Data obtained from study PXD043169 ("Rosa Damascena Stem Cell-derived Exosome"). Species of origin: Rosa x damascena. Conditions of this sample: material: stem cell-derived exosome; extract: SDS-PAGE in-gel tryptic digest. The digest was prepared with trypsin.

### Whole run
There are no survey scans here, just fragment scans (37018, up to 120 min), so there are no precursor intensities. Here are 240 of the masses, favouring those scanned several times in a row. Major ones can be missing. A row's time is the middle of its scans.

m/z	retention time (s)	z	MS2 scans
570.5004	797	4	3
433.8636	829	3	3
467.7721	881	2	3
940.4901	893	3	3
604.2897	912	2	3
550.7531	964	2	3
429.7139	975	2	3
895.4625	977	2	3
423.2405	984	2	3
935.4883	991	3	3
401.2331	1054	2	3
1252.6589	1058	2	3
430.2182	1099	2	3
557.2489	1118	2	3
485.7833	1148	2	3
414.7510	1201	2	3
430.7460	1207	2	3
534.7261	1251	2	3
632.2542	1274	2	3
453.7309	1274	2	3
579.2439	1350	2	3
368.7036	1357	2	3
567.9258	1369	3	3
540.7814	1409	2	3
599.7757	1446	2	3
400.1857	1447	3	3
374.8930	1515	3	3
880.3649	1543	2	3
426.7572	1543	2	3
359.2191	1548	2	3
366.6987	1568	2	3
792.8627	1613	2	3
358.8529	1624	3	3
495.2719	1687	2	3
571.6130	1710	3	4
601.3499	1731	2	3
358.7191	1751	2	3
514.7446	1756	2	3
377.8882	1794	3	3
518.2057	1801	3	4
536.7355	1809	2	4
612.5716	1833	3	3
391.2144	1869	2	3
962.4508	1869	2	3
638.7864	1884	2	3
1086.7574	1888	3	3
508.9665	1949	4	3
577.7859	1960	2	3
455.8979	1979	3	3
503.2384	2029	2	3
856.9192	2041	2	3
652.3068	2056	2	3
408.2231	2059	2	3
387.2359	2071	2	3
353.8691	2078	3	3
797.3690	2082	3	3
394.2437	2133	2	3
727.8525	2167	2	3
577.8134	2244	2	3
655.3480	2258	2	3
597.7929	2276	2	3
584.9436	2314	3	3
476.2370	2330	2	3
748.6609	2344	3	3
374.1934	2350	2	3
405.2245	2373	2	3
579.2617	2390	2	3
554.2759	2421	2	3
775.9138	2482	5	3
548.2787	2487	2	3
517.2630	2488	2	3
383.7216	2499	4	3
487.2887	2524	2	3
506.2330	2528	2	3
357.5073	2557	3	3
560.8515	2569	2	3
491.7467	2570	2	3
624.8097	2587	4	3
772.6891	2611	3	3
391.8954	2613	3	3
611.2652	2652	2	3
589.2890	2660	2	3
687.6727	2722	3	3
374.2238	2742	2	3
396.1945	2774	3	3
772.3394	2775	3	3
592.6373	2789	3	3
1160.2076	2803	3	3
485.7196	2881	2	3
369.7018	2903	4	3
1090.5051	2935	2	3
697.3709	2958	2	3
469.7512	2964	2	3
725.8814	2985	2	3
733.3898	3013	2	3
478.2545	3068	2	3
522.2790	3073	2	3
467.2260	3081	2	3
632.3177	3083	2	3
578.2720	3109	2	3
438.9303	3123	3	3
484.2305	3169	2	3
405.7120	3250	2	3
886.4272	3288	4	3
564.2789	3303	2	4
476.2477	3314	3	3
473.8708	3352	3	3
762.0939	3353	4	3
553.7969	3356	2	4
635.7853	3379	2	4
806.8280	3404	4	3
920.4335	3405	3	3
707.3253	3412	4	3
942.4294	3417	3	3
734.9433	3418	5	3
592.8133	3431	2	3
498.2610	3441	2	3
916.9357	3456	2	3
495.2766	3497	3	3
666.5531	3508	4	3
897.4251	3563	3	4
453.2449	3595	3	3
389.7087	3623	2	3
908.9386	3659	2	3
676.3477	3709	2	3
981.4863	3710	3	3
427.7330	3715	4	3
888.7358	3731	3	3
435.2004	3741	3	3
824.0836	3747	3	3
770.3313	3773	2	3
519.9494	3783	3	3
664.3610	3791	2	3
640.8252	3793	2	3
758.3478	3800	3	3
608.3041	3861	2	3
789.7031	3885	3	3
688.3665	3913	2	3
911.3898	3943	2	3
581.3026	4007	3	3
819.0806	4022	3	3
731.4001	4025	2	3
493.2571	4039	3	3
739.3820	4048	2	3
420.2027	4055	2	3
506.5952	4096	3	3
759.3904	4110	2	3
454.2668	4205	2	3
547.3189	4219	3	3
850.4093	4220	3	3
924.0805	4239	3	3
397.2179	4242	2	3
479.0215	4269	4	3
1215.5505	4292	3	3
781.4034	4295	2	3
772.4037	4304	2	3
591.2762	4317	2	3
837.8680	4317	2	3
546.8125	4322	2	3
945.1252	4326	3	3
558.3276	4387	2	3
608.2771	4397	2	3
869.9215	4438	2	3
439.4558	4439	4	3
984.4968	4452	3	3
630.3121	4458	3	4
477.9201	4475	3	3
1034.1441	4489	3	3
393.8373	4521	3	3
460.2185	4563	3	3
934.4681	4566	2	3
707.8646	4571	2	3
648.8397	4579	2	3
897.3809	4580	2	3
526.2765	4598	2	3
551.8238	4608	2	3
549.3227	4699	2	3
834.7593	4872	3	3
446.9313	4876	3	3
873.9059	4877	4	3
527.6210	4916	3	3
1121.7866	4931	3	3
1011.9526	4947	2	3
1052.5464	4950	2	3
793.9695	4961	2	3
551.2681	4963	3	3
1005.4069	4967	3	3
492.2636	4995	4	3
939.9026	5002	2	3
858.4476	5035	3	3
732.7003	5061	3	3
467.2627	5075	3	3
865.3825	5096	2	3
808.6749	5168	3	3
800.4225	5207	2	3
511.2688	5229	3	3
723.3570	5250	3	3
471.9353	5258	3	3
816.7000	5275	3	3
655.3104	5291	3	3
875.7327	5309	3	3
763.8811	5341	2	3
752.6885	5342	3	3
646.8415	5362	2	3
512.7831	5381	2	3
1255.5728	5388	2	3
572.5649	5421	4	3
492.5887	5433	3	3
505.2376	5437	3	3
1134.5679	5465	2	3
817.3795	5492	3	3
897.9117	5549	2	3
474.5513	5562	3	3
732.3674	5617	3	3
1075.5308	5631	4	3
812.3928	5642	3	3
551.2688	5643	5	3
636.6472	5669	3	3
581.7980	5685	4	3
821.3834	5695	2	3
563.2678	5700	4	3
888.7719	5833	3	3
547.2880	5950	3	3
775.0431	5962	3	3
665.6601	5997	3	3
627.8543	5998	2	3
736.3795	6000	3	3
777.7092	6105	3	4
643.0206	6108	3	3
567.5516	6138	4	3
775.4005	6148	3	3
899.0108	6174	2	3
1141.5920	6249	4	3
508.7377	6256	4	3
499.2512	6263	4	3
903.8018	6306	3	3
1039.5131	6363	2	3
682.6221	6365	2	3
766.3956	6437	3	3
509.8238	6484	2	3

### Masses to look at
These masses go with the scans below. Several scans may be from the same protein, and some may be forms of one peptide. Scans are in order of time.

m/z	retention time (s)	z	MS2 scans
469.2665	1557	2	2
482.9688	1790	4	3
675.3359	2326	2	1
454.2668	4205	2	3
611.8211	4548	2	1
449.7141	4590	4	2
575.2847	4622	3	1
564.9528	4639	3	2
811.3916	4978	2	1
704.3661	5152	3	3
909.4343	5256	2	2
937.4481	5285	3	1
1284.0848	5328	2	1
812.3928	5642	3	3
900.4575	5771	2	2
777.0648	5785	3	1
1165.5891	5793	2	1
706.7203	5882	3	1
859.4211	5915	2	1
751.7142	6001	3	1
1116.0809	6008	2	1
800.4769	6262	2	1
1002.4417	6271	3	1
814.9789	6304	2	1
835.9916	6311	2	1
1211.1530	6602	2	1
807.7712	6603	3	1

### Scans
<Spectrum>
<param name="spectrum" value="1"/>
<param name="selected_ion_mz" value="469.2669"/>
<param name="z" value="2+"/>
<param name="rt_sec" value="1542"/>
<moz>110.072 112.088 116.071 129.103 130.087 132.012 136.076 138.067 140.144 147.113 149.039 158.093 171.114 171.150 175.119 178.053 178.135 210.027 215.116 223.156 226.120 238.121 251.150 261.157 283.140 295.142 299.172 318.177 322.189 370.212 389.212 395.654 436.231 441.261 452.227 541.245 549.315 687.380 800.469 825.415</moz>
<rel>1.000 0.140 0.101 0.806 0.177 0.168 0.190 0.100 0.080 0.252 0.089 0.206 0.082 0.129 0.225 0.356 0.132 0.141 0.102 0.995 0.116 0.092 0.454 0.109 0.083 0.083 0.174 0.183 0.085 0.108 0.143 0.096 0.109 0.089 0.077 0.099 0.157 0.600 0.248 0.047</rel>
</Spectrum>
Ranking:
1) HIANLAGNK (0.99)
Peaks accounted for:
  110.072 Imm-H
  129.103 y1-H2O
  130.087 y1-NH3
  147.113 y1
  223.156 a2
  251.150 b2
  261.157 y2
  299.172 int(IAN)
  318.177 y3
  322.189 b3
  370.212 int(ANLA)
  389.212 y4
  436.231 b4
  549.315 b5
  687.380 y7
  800.469 y8

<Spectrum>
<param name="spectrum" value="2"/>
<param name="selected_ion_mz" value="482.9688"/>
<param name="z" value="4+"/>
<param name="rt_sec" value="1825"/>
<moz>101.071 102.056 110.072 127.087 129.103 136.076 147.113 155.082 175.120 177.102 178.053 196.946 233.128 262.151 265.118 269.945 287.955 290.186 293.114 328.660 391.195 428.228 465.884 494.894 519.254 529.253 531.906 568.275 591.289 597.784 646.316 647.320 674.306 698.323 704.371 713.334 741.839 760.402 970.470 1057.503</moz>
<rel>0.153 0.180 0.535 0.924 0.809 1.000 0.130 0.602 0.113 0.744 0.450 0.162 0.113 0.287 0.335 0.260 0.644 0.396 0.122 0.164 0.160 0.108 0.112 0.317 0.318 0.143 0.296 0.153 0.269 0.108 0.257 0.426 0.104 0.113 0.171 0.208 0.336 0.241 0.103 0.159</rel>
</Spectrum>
Ranking:
1) GPYESGSGHSSGLGHQESR (0.99)
Peaks accounted for:
  101.071 Imm-Q
  102.056 Imm-E
  110.072 Imm-H
  127.087 a2
  136.076 Imm-Y
  155.082 b2
  175.120 y1
  262.151 y2
  265.118 int(YE-CO)
  293.114 int(YE)
  328.660 y5++
  391.195 y3
  465.884 y14+++
  494.894 y15+++
  519.254 y4
  529.253 y10++
  597.784 y11++
  698.323 y14++
  713.334 y6
  741.839 y15++
  970.470 y9
  1057.503 y10

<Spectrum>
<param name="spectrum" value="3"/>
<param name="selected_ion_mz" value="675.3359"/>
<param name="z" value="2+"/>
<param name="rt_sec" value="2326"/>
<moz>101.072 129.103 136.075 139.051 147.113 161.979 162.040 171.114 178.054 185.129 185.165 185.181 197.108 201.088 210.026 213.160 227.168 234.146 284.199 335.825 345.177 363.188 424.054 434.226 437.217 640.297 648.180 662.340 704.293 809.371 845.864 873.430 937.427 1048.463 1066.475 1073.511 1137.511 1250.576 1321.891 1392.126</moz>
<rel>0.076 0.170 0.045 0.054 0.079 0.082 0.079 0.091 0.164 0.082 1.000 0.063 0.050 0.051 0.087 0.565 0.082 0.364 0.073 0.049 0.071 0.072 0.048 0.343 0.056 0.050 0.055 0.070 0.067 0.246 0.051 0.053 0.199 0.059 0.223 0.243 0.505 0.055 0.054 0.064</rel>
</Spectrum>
Ranking:
1) VLAEQM(ox)EVAESK (0.99)
Peaks accounted for:
  101.072 Imm-Q
  129.103 y1-H2O
  147.113 y1
  171.114 int(VA)
  185.129 int(LA)
  185.165 a2
  201.088 int(AE)
  213.160 b2
  234.146 y2
  284.199 b3
  345.177 y3-H2O
  363.188 y3
  434.226 y4
  662.340 y6
  809.371 y7
  873.430 y8-CH4SO
  937.427 y8
  1048.463 y9-H2O
  1066.475 y9
  1073.511 y10-CH4SO
  1137.511 y10

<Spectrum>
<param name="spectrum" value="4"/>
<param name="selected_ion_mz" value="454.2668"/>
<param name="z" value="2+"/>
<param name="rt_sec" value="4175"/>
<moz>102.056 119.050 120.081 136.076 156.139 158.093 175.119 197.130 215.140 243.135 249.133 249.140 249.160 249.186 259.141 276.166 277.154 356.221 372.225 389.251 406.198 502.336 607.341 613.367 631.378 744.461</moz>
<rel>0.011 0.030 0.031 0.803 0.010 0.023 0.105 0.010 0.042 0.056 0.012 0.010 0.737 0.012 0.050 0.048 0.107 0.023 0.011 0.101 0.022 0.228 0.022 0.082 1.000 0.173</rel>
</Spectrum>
Ranking:
1) YIELLTR (0.99)
Peaks accounted for:
  102.056 Imm-E
  136.076 Imm-Y
  158.093 y1-NH3
  175.119 y1
  197.130 int(LT-H2O)
  215.140 int(LT)
  243.135 int(IE)
  249.160 a2
  259.141 b2-H2O
  276.166 y2
  277.154 b2
  356.221 int(IEL)
  372.225 y3-NH3
  389.251 y3
  406.198 b3
  502.336 y4
  613.367 y5-H2O
  631.378 y5
  744.461 y6

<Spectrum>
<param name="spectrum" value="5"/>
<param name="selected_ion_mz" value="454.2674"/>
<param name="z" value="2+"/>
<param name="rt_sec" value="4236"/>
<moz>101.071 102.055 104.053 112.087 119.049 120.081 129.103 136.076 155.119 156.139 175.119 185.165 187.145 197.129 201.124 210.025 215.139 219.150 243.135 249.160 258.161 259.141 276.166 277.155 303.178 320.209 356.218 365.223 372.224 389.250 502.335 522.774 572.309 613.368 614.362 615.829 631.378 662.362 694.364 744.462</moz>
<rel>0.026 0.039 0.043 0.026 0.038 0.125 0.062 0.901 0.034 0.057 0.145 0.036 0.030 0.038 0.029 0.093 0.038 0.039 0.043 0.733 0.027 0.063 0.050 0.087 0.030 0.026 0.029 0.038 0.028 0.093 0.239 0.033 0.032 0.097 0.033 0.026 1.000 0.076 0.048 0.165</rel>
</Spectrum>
Same precursor as scan 4. Shared peaks include that scan's b2, y1, y2, y3, y4, y5 and y6.
Ranking:
1) YIELLTR (0.99)
Peaks accounted for:
  102.055 Imm-E
  112.087 Imm-R-NH3
  136.076 Imm-Y
  175.119 y1
  187.145 int(LT-CO)
  197.129 int(LT-H2O)
  215.139 int(LT)
  243.135 int(IE)
  249.160 a2
  259.141 b2-H2O
  276.166 y2
  277.155 b2
  356.218 int(IEL)
  372.224 y3-NH3
  389.250 y3
  502.335 y4
  613.368 y5-H2O
  631.378 y5
  744.462 y6

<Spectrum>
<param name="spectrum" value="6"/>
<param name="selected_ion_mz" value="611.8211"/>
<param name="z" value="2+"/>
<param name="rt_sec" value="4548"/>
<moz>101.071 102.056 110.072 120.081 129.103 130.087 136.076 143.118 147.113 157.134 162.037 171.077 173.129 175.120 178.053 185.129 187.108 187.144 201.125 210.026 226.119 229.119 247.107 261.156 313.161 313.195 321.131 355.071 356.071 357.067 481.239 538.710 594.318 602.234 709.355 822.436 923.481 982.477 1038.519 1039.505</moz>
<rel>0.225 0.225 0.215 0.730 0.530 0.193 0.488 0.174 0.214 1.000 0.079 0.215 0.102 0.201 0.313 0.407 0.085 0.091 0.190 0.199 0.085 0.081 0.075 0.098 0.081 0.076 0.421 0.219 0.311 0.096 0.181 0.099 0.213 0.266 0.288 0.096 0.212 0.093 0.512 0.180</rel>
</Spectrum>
Ranking:
1) ALDTLDLGYNK (0.99)
Peaks accounted for:
  129.103 y1-H2O
  130.087 y1-NH3
  136.076 Imm-Y
  147.113 y1
  157.134 a2
  185.129 b2
  201.125 int(LD-CO)
  229.119 int(LD)
  261.156 y2
  481.239 y4
  594.318 y5
  709.355 y6
  822.436 y7
  923.481 y8
  1038.519 y9

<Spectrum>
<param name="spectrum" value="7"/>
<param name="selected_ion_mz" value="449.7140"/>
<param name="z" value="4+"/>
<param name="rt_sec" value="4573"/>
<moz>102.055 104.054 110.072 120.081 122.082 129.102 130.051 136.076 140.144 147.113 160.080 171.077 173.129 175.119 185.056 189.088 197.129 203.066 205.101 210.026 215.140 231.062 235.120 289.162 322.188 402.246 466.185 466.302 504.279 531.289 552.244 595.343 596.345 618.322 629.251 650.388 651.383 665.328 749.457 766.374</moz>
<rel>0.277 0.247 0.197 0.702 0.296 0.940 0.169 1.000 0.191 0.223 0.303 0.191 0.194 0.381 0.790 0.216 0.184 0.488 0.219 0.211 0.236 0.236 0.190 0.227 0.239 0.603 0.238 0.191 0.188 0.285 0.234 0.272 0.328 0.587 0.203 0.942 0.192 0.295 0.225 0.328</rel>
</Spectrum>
Ranking:
1) DDPHAC(cam)YSTVFDKLK (0.80)
Peaks accounted for:
  110.072 Imm-H
  120.081 Imm-F
  129.102 y1-H2O
  136.076 Imm-Y
  147.113 y1
  203.066 a2
  231.062 b2
  466.185 int(PHAC(cam))
  504.279 int(FDKL)
  629.251 int(PHAC(cam)Y)
  650.388 y5
  749.457 y6

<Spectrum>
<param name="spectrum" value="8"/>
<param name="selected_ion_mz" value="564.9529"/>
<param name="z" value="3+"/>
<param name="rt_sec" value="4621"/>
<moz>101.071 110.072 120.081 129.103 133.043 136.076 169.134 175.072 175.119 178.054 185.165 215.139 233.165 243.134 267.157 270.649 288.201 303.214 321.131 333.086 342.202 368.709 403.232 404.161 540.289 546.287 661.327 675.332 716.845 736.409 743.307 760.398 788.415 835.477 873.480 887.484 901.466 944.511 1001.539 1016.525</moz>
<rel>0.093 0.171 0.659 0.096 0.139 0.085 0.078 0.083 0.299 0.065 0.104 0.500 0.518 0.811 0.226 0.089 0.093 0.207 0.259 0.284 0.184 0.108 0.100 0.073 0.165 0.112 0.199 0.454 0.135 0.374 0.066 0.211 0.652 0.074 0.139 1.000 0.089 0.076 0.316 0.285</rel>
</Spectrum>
Ranking:
1) FIC(cam)GDVGALVENDKR (0.99)
Peaks accounted for:
  120.081 Imm-F
  133.043 Imm-C(cam)
  175.119 y1
  233.165 a2
  303.214 y2
  333.086 int(C(cam)GD)
  661.327 y5
  716.845 y13++
  760.398 y6
  873.480 y7
  944.511 y8
  1001.539 y9
Further peaks fit a co-eluting peptide: IEVLEEELR, charge 2, m/z 565.31; its peaks: b2 243.134, y2 288.201, b3 342.202, y4 546.287, y5 675.332, y6 788.415, y7 887.484, y8 1016.525

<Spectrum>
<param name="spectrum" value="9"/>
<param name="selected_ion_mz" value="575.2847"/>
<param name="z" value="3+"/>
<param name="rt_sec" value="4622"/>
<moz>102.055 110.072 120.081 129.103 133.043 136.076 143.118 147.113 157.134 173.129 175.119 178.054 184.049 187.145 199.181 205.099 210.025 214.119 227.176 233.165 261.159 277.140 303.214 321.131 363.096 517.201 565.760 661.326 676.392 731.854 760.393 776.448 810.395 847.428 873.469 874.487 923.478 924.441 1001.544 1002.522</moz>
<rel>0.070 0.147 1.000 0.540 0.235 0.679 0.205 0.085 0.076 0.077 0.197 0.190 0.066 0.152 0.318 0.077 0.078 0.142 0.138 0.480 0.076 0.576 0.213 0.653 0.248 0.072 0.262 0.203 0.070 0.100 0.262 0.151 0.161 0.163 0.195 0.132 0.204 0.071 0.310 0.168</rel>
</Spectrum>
Ranking:
1) FIC(cam)SDVGALVENDKR via the M+1 peak (0.90)
Peaks accounted for:
  102.055 Imm-E
  120.081 Imm-F
  133.043 Imm-C(cam)
  175.119 y1
  233.165 a2
  261.159 b2
  303.214 y2
  363.096 int(C(cam)SD)
  661.326 y5
  731.854 y13++
  760.393 y6
  873.469 y7
  1001.544 y9

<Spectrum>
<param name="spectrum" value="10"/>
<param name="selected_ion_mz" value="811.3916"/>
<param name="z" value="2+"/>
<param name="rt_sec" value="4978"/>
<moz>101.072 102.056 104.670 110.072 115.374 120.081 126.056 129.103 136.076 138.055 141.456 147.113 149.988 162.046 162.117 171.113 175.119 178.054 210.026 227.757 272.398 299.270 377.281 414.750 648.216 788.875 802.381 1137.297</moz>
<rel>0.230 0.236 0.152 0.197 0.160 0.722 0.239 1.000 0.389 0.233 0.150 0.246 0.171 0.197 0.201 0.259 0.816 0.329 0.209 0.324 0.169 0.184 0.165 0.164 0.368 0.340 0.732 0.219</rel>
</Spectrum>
Ranking: unidentified

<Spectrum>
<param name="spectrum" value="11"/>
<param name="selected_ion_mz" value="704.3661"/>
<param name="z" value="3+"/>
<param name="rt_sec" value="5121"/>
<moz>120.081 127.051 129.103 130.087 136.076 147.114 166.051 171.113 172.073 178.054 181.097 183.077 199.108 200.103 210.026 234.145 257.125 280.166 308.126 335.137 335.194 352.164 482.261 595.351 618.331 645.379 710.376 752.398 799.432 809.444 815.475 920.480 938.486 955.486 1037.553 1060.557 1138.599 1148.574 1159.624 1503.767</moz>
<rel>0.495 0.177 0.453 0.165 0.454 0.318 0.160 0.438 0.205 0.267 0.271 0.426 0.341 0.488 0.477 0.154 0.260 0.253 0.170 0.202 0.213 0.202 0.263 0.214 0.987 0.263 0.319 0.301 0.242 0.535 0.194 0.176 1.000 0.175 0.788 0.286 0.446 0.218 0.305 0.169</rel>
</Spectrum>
Ranking:
1) AQGYSVGSSLVEEDKLDLAK via the M+2 peak (0.90)
Peaks accounted for:
  129.103 y1-H2O
  130.087 y1-NH3
  136.076 Imm-Y
  147.114 y1
  183.077 b2-NH3
  200.103 b2
  257.125 b3
  308.126 int(GYS)
  752.398 y14++
  955.486 y18++
  1060.557 y9
  1159.624 y10

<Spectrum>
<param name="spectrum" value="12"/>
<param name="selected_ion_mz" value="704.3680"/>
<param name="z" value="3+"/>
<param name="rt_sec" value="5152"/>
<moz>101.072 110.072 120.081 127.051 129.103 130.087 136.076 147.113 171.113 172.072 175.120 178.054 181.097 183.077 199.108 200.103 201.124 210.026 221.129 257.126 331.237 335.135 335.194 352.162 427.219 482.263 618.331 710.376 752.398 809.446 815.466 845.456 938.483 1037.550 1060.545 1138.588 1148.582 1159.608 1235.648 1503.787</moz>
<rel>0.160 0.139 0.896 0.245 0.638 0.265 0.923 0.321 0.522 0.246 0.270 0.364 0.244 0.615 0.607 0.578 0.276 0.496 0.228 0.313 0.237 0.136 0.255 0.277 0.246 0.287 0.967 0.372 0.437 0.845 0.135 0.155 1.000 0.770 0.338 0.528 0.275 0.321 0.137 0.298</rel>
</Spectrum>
Ranking:
1) AQGYSVGSSLVEEDKLDLAK via the M+2 peak (0.90)
Peaks accounted for:
  101.072 Imm-Q
  129.103 y1-H2O
  130.087 y1-NH3
  136.076 Imm-Y
  147.113 y1
  183.077 b2-NH3
  200.103 b2
  201.124 y2-NH3
  257.126 b3
  331.237 y3
  752.398 y14++
  845.456 y16++
  1060.545 y9
  1159.608 y10
  1503.787 y14

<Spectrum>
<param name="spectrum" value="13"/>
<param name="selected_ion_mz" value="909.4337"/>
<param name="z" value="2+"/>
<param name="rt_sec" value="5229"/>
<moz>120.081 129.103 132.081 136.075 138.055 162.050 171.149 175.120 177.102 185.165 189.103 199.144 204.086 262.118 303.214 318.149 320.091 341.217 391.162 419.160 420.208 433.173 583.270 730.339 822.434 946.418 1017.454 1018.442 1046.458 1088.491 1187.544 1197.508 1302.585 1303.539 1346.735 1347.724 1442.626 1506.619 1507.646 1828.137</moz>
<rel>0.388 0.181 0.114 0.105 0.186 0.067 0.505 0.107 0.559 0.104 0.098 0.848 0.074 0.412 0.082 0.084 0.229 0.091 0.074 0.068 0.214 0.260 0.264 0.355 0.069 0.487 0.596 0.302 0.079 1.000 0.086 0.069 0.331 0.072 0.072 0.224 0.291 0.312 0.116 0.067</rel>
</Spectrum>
Ranking:
1) VVIGM(ox)DVAASEFYGTDK (0.99)
Peaks accounted for:
  120.081 Imm-F
  129.103 y1-H2O
  136.075 Imm-Y
  171.149 a2
  199.144 b2
  318.149 int(IGM(ox))
  320.091 int(GM(ox)D)
  419.160 int(GM(ox)DV)
  420.208 y4
  433.173 int(IGM(ox)D)
  583.270 y5
  730.339 y6
  946.418 y8
  1017.454 y9
  1088.491 y10
  1187.544 y11
  1302.585 y12
  1506.619 y14

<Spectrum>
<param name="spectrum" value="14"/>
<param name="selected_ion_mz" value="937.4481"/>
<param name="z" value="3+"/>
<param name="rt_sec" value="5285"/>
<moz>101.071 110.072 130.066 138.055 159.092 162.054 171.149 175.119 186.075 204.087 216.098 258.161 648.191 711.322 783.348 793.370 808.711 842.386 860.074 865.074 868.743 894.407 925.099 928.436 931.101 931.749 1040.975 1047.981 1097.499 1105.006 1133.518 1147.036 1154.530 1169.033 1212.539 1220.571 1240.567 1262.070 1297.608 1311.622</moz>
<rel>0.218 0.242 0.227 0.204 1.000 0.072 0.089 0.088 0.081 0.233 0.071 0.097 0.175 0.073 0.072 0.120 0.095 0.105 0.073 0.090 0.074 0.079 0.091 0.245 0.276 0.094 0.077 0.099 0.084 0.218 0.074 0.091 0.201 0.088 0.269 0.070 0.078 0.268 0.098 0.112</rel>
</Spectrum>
Ranking: not identified

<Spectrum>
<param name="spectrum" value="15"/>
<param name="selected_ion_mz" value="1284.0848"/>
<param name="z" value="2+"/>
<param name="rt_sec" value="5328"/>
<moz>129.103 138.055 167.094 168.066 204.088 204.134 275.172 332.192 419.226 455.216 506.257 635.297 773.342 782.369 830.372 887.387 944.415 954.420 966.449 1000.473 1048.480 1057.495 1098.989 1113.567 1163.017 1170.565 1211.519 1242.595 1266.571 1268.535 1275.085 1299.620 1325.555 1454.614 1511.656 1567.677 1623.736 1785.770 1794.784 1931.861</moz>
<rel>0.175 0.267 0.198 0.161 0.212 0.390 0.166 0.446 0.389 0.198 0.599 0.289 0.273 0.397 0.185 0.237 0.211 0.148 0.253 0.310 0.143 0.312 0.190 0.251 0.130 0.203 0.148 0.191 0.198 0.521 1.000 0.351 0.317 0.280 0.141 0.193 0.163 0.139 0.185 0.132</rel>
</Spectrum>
Ranking:
1) EIETYHNLLEGGQED(cam)FESSGAGK (0.70)
Peaks accounted for:
  129.103 y1-H2O
  204.134 y2
  275.172 y3
  332.192 y4
  419.226 y5
  455.216 b4-H2O
  506.257 y6
  635.297 y7
  773.342 b6
  782.369 y8
  887.387 b7
  954.420 y9
  966.449 y18++
  1000.473 b8
  1113.567 b9
  1163.017 y21++
  1211.519 y11
  1242.595 b10
  1268.535 y12
  1275.085 prec-H2O++
  1299.620 b11
  1325.555 y13
  1454.614 y14
  1567.677 y15
  1785.770 b15
  1794.784 y17
  1931.861 y18

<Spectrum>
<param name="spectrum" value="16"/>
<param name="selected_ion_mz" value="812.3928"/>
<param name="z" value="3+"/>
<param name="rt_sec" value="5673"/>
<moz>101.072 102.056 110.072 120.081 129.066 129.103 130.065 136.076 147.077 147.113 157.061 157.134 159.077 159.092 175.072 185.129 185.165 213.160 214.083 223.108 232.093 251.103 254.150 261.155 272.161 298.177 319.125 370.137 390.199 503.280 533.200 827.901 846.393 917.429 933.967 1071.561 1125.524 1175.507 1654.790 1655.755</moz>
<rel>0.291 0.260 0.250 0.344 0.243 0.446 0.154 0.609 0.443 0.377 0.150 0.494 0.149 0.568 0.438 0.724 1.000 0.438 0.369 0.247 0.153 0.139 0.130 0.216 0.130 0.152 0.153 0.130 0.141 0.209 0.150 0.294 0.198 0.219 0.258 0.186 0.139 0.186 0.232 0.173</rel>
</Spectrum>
Ranking: none found

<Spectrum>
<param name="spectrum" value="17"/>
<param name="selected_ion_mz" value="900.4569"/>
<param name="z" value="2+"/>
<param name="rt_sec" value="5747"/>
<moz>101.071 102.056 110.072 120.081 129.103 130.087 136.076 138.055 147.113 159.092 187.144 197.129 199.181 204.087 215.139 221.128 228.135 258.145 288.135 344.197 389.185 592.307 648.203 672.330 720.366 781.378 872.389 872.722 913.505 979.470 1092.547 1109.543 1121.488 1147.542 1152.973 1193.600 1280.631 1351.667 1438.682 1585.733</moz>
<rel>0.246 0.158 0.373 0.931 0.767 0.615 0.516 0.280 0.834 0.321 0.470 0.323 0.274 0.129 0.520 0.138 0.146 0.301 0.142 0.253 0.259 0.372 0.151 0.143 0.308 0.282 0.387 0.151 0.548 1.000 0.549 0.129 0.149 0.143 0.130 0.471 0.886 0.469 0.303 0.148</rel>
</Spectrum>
Ranking:
1) ITFSASTIC(cam)VQSTAWK (0.99)
Peaks accounted for:
  101.071 Imm-Q
  120.081 Imm-F
  129.103 y1-H2O
  130.087 y1-NH3
  147.113 y1
  159.092 Imm-W
  187.144 a2
  197.129 b2-H2O
  215.139 b2
  228.135 int(VQ)
  344.197 b3-H2O
  592.307 y5
  720.366 y6
  979.470 y8
  1092.547 y9
  1193.600 y10
  1280.631 y11
  1351.667 y12

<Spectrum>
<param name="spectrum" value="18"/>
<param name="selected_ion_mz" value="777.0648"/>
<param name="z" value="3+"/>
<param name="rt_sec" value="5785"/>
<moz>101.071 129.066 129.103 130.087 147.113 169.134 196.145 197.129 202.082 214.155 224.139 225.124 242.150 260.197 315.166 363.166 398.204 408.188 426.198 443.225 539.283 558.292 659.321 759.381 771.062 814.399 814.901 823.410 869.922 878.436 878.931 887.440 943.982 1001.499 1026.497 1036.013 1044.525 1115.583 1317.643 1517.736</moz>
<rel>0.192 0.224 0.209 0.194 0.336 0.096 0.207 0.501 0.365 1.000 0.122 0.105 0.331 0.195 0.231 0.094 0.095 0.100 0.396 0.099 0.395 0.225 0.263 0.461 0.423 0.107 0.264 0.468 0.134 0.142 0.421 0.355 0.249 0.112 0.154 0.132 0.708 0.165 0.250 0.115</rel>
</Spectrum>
Ranking:
1) QISNLQQSISDAEQRGENALK (0.99)
Peaks accounted for:
  101.071 a1
  129.103 y1-H2O
  130.087 y1-NH3
  147.113 y1
  202.082 int(SN)
  214.155 a2
  224.139 b2-H2O
  225.124 b2-NH3
  242.150 b2
  260.197 y2
  315.166 int(ISN)
  426.198 b4-NH3
  443.225 b4
  539.283 b5-NH3
  558.292 y10++
  659.321 y12++
  759.381 y14++
  771.062 prec-H2O+++
  814.399 y15-H2O++
  814.901 y15-NH3++
  823.410 y15++
  869.922 b16-NH3++
  878.436 b16++
  878.931 y16-NH3++
  887.440 y16++
  943.982 y17++
  1026.497 b19-H2O++
  1036.013 y19-NH3++
  1115.583 y10
  1317.643 y12
  1517.736 y14

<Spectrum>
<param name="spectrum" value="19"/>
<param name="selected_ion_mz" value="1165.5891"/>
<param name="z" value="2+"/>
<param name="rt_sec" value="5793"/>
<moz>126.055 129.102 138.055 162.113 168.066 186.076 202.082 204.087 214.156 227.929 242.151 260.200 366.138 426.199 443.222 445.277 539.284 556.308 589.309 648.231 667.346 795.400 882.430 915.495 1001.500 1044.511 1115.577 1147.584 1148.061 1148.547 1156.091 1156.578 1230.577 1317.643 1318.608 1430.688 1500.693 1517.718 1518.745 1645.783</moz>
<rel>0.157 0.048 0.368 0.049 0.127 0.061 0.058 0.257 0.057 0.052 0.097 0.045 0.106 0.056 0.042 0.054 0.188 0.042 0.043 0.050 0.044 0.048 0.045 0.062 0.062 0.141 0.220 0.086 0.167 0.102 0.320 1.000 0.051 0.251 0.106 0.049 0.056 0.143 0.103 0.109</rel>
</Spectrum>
Ranking:
1) QISNLQQSISDAEQRGENALK via the M+1 peak (0.75)
Peaks accounted for:
  129.102 y1-H2O
  202.082 int(SN)
  214.156 a2
  242.151 b2
  260.200 y2
  426.199 b4-NH3
  443.222 b4
  445.277 y4
  539.284 b5-NH3
  556.308 b5
  667.346 b6-NH3
  795.400 b7-NH3
  882.430 b8-NH3
  915.495 y8
  1044.511 y19++
  1115.577 y10
  1156.091 prec-H2O++
  1156.578 prec-NH3++
  1317.643 y12
  1645.783 y15

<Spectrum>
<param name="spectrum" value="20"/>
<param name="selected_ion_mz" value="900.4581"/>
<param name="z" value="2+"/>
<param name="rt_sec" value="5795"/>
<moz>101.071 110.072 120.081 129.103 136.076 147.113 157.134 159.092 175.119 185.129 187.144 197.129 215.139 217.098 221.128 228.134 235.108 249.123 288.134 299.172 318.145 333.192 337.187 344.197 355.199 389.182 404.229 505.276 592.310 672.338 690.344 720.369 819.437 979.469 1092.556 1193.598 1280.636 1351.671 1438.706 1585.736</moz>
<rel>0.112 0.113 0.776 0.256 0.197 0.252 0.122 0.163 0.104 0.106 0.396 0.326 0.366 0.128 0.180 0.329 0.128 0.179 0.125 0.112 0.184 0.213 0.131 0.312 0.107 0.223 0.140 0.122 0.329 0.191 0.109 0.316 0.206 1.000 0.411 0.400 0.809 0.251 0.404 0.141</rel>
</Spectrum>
The same precursor as scan 17. The peaks in common include that scan's y1, y5, y6, y8, y9, y10, y11 and y12.
Ranking:
1) ITFSASTIC(cam)VQSTAWK (0.99)
Peaks accounted for:
  101.071 Imm-Q
  120.081 Imm-F
  129.103 y1-H2O
  147.113 y1
  159.092 Imm-W
  187.144 a2
  197.129 b2-H2O
  215.139 b2
  217.098 int(FS-H2O)
  221.128 int(TF-CO)
  228.134 int(VQ)
  235.108 int(FS)
  249.123 int(TF)
  333.192 y2
  344.197 b3-H2O
  404.229 y3
  505.276 y4
  592.310 y5
  690.344 b7-H2O
  720.369 y6
  819.437 y7
  979.469 y8
  1092.556 y9
  1193.598 y10
  1280.636 y11
  1351.671 y12
  1438.706 y13

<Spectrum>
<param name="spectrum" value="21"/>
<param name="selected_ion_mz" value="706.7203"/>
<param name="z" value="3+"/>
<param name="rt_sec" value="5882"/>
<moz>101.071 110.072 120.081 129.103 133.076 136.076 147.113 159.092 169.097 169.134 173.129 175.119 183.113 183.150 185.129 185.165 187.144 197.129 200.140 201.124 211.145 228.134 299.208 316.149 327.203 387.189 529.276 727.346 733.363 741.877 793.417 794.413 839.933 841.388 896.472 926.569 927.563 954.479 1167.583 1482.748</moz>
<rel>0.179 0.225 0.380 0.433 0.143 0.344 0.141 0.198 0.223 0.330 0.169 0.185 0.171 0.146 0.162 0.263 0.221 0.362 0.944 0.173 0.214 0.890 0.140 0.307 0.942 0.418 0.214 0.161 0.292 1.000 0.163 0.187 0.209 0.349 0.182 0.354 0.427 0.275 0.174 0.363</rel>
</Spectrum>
Ranking:
1) NLVLPVPAFNVINGGSHAGNK (0.90)
Peaks accounted for:
  110.072 Imm-H
  120.081 Imm-F
  129.103 y1-H2O
  147.113 y1
  169.097 int(PA)
  169.134 int(PV-CO)
  183.150 int(LP-CO)
  197.129 int(PV)
  200.140 a2
  211.145 int(LP)
  228.134 b2
  299.208 a3
  327.203 b3
  529.276 int(PAFNV)
  727.346 y8
  733.363 y15-NH3++
  741.877 y15++
  839.933 y17++
  841.388 y9
  896.472 y18++
  954.479 y10
  1167.583 y12
  1482.748 y15

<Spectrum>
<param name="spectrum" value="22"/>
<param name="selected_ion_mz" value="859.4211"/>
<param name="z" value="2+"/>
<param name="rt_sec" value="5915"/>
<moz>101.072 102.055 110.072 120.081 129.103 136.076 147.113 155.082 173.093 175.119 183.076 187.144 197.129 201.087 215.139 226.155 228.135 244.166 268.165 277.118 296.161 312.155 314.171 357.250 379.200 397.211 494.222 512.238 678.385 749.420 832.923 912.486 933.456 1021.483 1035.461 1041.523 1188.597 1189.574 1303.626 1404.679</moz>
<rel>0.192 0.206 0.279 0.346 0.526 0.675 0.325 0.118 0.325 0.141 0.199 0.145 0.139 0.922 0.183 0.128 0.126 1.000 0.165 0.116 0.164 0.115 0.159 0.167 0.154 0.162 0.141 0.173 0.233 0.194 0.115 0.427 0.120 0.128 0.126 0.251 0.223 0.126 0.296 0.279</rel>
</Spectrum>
Ranking:
1) EALTDFEYAGYTIPK (0.99)
Peaks accounted for:
  102.055 a1
  120.081 Imm-F
  129.103 y1-H2O
  136.076 Imm-Y
  147.113 y1
  173.093 a2
  183.076 b2-H2O
  187.144 int(LT-CO)
  197.129 int(LT-H2O)
  201.087 b2
  215.139 int(LT)
  226.155 y2-H2O
  244.166 y2
  277.118 int(FE)
  296.161 b3-H2O
  314.171 b3
  357.250 y3
  397.211 b4-H2O
  512.238 b5-H2O
  678.385 y6
  749.420 y7
  912.486 y8
  1041.523 y9
  1188.597 y10
  1303.626 y11
  1404.679 y12

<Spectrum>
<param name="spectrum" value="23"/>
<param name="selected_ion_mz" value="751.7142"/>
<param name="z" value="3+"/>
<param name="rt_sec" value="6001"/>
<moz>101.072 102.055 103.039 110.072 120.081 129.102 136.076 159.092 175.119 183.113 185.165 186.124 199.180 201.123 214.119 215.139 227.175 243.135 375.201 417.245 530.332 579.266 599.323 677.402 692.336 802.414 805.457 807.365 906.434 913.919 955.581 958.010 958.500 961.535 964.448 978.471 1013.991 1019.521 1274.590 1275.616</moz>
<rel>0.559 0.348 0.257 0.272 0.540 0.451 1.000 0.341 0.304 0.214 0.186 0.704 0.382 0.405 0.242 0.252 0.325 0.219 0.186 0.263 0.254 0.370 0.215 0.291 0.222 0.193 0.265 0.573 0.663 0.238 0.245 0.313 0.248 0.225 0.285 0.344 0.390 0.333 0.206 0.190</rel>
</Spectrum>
Ranking:
1) LIVTGIDQNEGLPGPAGNYFR and a sodium ion in place of a proton (+21.982 Da), position not fixed by the fragments (0.40)
Peaks accounted for:
  101.072 Imm-Q
  102.055 Imm-E
  120.081 Imm-F
  136.076 Imm-Y
  175.119 y1
  199.180 a2
  227.175 b2
  807.365 y7-NH3
  913.919 y17++
  958.500 b9-H2O
  964.448 y18++
  978.471 y9
  1013.991 y19++

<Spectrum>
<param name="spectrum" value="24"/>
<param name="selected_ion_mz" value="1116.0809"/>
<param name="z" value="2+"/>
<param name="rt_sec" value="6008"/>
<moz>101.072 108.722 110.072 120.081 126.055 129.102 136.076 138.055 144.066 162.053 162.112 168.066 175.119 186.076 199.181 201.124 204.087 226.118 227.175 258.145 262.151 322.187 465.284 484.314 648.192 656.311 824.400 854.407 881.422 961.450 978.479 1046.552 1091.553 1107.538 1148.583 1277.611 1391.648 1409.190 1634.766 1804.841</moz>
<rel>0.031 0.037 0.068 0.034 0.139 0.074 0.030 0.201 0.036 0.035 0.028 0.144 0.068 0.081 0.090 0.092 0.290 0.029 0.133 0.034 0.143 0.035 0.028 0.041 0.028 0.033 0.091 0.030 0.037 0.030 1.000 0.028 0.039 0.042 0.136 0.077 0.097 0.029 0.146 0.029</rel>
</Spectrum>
Ranking:
1) LIVTGIDQNEGLPGPAGNYFR (0.99)
Peaks accounted for:
  101.072 Imm-Q
  120.081 Imm-F
  136.076 Imm-Y
  175.119 y1
  199.181 a2
  201.124 int(VT)
  226.118 int(GPA)
  227.175 b2
  258.145 int(VTG)
  322.187 y2
  484.314 b5
  656.311 y5
  824.400 y7
  881.422 y8
  961.450 y9-NH3
  978.479 y9
  1091.553 y10
  1148.583 y11
  1277.611 y12
  1391.648 y13
  1634.766 y15
  1804.841 y17

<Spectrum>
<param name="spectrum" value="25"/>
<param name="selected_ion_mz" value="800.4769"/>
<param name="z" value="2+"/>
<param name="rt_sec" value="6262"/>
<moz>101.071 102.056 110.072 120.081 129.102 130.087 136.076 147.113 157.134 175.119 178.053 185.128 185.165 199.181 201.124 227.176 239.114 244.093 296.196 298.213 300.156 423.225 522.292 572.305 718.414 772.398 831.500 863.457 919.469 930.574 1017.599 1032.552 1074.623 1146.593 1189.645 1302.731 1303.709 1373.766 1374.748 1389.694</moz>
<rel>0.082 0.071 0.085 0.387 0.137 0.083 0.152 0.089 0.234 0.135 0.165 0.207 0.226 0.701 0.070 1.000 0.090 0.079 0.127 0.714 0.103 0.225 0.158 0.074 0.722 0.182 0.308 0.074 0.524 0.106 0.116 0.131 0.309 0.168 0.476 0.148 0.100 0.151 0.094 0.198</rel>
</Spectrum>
Ranking:
1) LLALDGSVLPVVFEK (0.99)
Peaks accounted for:
  102.056 Imm-E
  120.081 Imm-F
  129.102 y1-H2O
  130.087 y1-NH3
  147.113 y1
  157.134 int(LA-CO)
  185.128 int(LA)
  199.181 a2
  227.176 b2
  296.196 int(PVV)
  298.213 b3
  300.156 int(ALD)
  423.225 y3
  522.292 y4
  572.305 int(PVVFE)
  718.414 y6
  831.500 y7
  930.574 y8
  1017.599 y9
  1074.623 y10
  1189.645 y11
  1302.731 y12
  1373.766 y13

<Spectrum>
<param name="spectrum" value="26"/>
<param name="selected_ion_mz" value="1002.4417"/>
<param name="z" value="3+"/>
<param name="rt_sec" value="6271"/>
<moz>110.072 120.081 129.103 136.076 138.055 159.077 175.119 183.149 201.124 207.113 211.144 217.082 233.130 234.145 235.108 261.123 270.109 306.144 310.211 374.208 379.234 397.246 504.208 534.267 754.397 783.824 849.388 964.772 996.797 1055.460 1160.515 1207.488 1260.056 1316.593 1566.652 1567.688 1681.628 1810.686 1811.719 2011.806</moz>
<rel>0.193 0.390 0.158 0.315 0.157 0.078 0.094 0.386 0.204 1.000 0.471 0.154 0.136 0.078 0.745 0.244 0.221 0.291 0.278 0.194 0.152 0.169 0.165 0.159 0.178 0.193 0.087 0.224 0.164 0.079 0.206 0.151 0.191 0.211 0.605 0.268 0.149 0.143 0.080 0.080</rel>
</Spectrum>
Ranking:
1) SFASEYPIVSIEDPFDQDDWEHYSK via the M+1 peak (0.90)
Peaks accounted for:
  110.072 Imm-H
  120.081 Imm-F
  129.103 y1-H2O
  136.076 Imm-Y
  159.077 int(AS)
  183.149 int(PI-CO)
  201.124 int(SI)
  207.113 a2
  211.144 int(PI)
  217.082 int(SE)
  233.130 int(YP-CO)
  234.145 y2
  235.108 b2
  261.123 int(YP)
  306.144 b3
  310.211 int(PIV)
  374.208 int(YPI)
  397.246 int(PIVS)
  504.208 b5-H2O
  534.267 y4
  783.824 y12++
  849.388 y6
  1055.460 y17++
  1160.515 y19++
  1207.488 y9
  1566.652 y12
  1810.686 y14

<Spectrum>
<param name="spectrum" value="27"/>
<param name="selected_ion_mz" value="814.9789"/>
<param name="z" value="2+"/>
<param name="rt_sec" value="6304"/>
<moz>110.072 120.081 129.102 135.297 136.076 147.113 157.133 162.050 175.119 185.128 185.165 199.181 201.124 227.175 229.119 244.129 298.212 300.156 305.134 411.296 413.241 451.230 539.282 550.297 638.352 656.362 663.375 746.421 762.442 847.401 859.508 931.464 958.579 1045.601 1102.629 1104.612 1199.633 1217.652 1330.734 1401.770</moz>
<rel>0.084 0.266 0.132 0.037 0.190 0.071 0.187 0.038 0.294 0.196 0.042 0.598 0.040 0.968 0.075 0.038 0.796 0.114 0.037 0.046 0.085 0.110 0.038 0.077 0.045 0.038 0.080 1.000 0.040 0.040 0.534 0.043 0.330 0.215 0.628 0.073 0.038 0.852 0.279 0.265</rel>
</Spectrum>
Ranking:
1) LLALDGSVLPVVFER via the M+1 peak (0.99)
Peaks accounted for:
  120.081 Imm-F
  157.133 int(LA-CO)
  175.119 y1
  185.128 int(LA)
  199.181 a2
  201.124 int(LD-CO)
  227.175 b2
  229.119 int(LD)
  244.129 int(GSV)
  298.212 b3
  300.156 int(ALD)
  411.296 b4
  413.241 int(LALD)
  451.230 y3
  550.297 y4
  746.421 y6
  859.508 y7
  958.579 y8
  1045.601 y9
  1102.629 y10
  1199.633 y11-H2O
  1217.652 y11
  1330.734 y12
  1401.770 y13

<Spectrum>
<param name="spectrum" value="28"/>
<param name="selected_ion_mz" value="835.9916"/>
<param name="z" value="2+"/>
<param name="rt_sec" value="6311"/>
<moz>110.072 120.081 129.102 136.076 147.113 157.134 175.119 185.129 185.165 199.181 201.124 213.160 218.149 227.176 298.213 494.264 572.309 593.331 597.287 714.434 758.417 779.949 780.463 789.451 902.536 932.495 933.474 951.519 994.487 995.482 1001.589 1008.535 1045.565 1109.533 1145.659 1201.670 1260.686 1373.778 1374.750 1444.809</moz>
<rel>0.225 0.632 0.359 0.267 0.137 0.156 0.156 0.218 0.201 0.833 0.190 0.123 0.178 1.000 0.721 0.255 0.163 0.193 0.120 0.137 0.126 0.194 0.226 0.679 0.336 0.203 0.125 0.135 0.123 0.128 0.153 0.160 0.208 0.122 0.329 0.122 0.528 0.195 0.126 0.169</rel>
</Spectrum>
Against scan 25, this peptide measures about 71.03 Da heavier. Recurring here: scan 25's b2 and b3. Moved by the same mass: that scan's y1 to 218.149 (y2 here), y3 to 494.264 (y4 here), y4 to 593.331 (y5 here), y6 to 789.451 (y7 here), y7 to 902.536 (y8 here).
Ranking:
1) LLALDGSVLPVVFEKA (0.99)
Peaks accounted for:
  120.081 Imm-F
  157.134 int(LA-CO)
  185.129 int(LA)
  185.165 int(VL-CO)
  199.181 a2
  201.124 y2-NH3
  213.160 int(VL)
  218.149 y2
  227.176 b2
  298.213 b3
  494.264 y4
  572.309 int(PVVFE)
  593.331 y5
  789.451 y7
  902.536 y8
  1145.659 y11
  1260.686 y12
  1373.778 y13
  1444.809 y14

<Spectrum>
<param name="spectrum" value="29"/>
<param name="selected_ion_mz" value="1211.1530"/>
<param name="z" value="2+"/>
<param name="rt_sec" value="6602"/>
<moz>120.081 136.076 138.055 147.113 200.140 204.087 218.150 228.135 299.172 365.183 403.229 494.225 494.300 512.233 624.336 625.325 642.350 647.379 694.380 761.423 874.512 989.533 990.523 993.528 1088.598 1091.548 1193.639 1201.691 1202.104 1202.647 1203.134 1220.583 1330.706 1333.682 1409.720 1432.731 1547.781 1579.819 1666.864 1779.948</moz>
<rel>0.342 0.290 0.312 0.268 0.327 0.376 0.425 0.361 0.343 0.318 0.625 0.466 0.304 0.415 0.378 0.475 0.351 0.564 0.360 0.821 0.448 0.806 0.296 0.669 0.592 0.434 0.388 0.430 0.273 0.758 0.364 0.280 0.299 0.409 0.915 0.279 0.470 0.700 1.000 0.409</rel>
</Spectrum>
Ranking:
1) QVATELLSGISESLGLEAEYIAK (0.90)
Peaks accounted for:
  136.076 Imm-Y
  147.113 y1
  200.140 a2
  218.150 y2
  228.135 b2
  299.172 b3
  494.300 y4
  512.233 b5-NH3
  624.336 b6-H2O
  625.325 b6-NH3
  642.350 b6
  694.380 y6
  993.528 y9
  1088.598 y10-H2O
  1193.639 y11
  1409.720 y13
  1579.819 y15
  1666.864 y16
  1779.948 y17

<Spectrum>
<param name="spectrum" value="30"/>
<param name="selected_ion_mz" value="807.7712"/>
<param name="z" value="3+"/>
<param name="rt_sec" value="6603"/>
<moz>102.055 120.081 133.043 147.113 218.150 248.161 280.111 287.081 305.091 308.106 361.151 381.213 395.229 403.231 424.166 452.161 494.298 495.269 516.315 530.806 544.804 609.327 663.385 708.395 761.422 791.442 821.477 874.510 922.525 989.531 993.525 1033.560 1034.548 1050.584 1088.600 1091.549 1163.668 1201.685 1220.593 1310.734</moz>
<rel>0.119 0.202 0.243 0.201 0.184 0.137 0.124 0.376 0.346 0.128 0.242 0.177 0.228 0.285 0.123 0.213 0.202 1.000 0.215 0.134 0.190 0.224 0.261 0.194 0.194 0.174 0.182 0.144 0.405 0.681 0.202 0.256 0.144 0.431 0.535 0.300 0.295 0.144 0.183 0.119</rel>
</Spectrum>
Same neutral mass as scan 29, in a different charge state and at about the same time. Recurring here: scan 29's y1, y2, y4 and y9.
Ranking:
1) QVATELLSGISESLGLEAEYIAK (0.60)
Peaks accounted for:
  102.055 Imm-E
  147.113 y1
  218.150 y2
  494.298 y4
  544.804 y10-H2O++
  993.525 y9
  1088.600 y10-H2O

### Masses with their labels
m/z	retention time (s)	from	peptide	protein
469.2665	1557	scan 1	HIANLAGNK	phosphopyruvate hydratase (A0A2P6RBH1)
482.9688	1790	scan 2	GPYESGSGHSSGLGHQESR	-
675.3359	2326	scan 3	VLAEQM(ox)EVAESK	Putative cytochrome P450 (A0A2P6Q6R7)
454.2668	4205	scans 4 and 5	YIELLTR	-
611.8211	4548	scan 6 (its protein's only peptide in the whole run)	ALDTLDLGYNK	Putative leucine-rich repeat-containing, plant-type, leucine-rich repeat domain, L (A0A2P6PKQ5) (rests on one peptide)
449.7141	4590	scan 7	DDPHAC(cam)YSTVFDKLK (uncertain)	ALB of Bos taurus, a contaminant, if the peptide is right
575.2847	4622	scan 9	FIC(cam)SDVGALVENDKR via the M+1 peak	Kunitz type trypsin inhibitor / Alpha-fucosidase (A0A2P6Q9J0)
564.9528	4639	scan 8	FIC(cam)GDVGALVENDKR	Kunitz type trypsin inhibitor / Alpha-fucosidase (A0A2P6Q9L2)
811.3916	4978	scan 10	unassigned	-
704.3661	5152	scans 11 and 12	AQGYSVGSSLVEEDKLDLAK via the M+2 peak	Phosphoglycerate kinase (A0A2P6Q8D2)
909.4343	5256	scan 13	VVIGM(ox)DVAASEFYGTDK	phosphopyruvate hydratase (A0A2P6RBH1)
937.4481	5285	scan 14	unassigned	-
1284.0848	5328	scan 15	EIETYHNLLEGGQED(cam)FESSGAGK (uncertain)	-
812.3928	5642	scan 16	unassigned	-
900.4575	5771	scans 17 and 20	ITFSASTIC(cam)VQSTAWK	Kunitz type trypsin inhibitor / Alpha-fucosidase (A0A2P6Q9J0)
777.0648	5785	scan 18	QISNLQQSISDAEQRGENALK	-
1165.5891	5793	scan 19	QISNLQQSISDAEQRGENALK via the M+1 peak (uncertain)	-
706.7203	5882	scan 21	NLVLPVPAFNVINGGSHAGNK	phosphopyruvate hydratase (A0A2P6RBH1)
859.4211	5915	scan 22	EALTDFEYAGYTIPK	Putative cytochrome P450 (A0A2P6Q6R7)
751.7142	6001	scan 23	LIVTGIDQNEGLPGPAGNYFR, carrying a sodium ion in place of a proton (+21.982 Da) at an undetermined site (only a guess)	Kunitz type trypsin inhibitor / Alpha-fucosidase (A0A2P6Q9L2), if the peptide is right
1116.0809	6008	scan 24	LIVTGIDQNEGLPGPAGNYFR	Kunitz type trypsin inhibitor / Alpha-fucosidase (A0A2P6Q9L2)
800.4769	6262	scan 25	LLALDGSVLPVVFEK	Kunitz type trypsin inhibitor / Alpha-fucosidase (A0A2P6Q9L2)
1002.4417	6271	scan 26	SFASEYPIVSIEDPFDQDDWEHYSK via the M+1 peak	phosphopyruvate hydratase (A0A2P6RBH1)
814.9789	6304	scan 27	LLALDGSVLPVVFER via the M+1 peak	Kunitz type trypsin inhibitor / Alpha-fucosidase (A0A2P6Q9J0)
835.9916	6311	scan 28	LLALDGSVLPVVFEKA	Kunitz type trypsin inhibitor / Alpha-fucosidase (A0A2P6Q9L2)
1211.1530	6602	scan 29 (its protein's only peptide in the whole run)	QVATELLSGISESLGLEAEYIAK	Putative flavanone 3-dioxygenase (A0A2P6PHV9) (rests on one peptide)
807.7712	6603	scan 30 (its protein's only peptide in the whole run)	QVATELLSGISESLGLEAEYIAK (uncertain)	Putative flavanone 3-dioxygenase (A0A2P6PHV9), if the peptide is right (rests on one peptide)

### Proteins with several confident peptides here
- Scans 1, 13, 21 and 26: 4 peptides of phosphopyruvate hydratase (RchiOBHm_Chr3g0472001, A0A2P6RBH1, Rosa chinensis). These scans cover residues 138-167, 245-261 and 289-313 of its 444 residues.
- Scans 3 and 22: 2 peptides of Putative cytochrome P450 (RchiOBHm_Chr5g0018521, A0A2P6Q6R7, Rosa chinensis). These scans cover residues 312-323 and 360-374 of its 482 residues.
- Scans 8, 24, 25 and 28: 4 peptides of Kunitz type trypsin inhibitor / Alpha-fucosidase (RchiOBHm_Chr5g0029031, A0A2P6Q9L2, Rosa chinensis). These scans cover residues 130-150 and 176-206 of its 206 residues. Scan 23 may belong here too.
- Scans 9, 17, 20 and 27: 3 peptides of Kunitz type trypsin inhibitor / Alpha-fucosidase (RchiOBHm_Chr5g0029081, A0A2P6Q9J0, Rosa chinensis). These scans cover residues 99-114 and 170-199 of its 200 residues.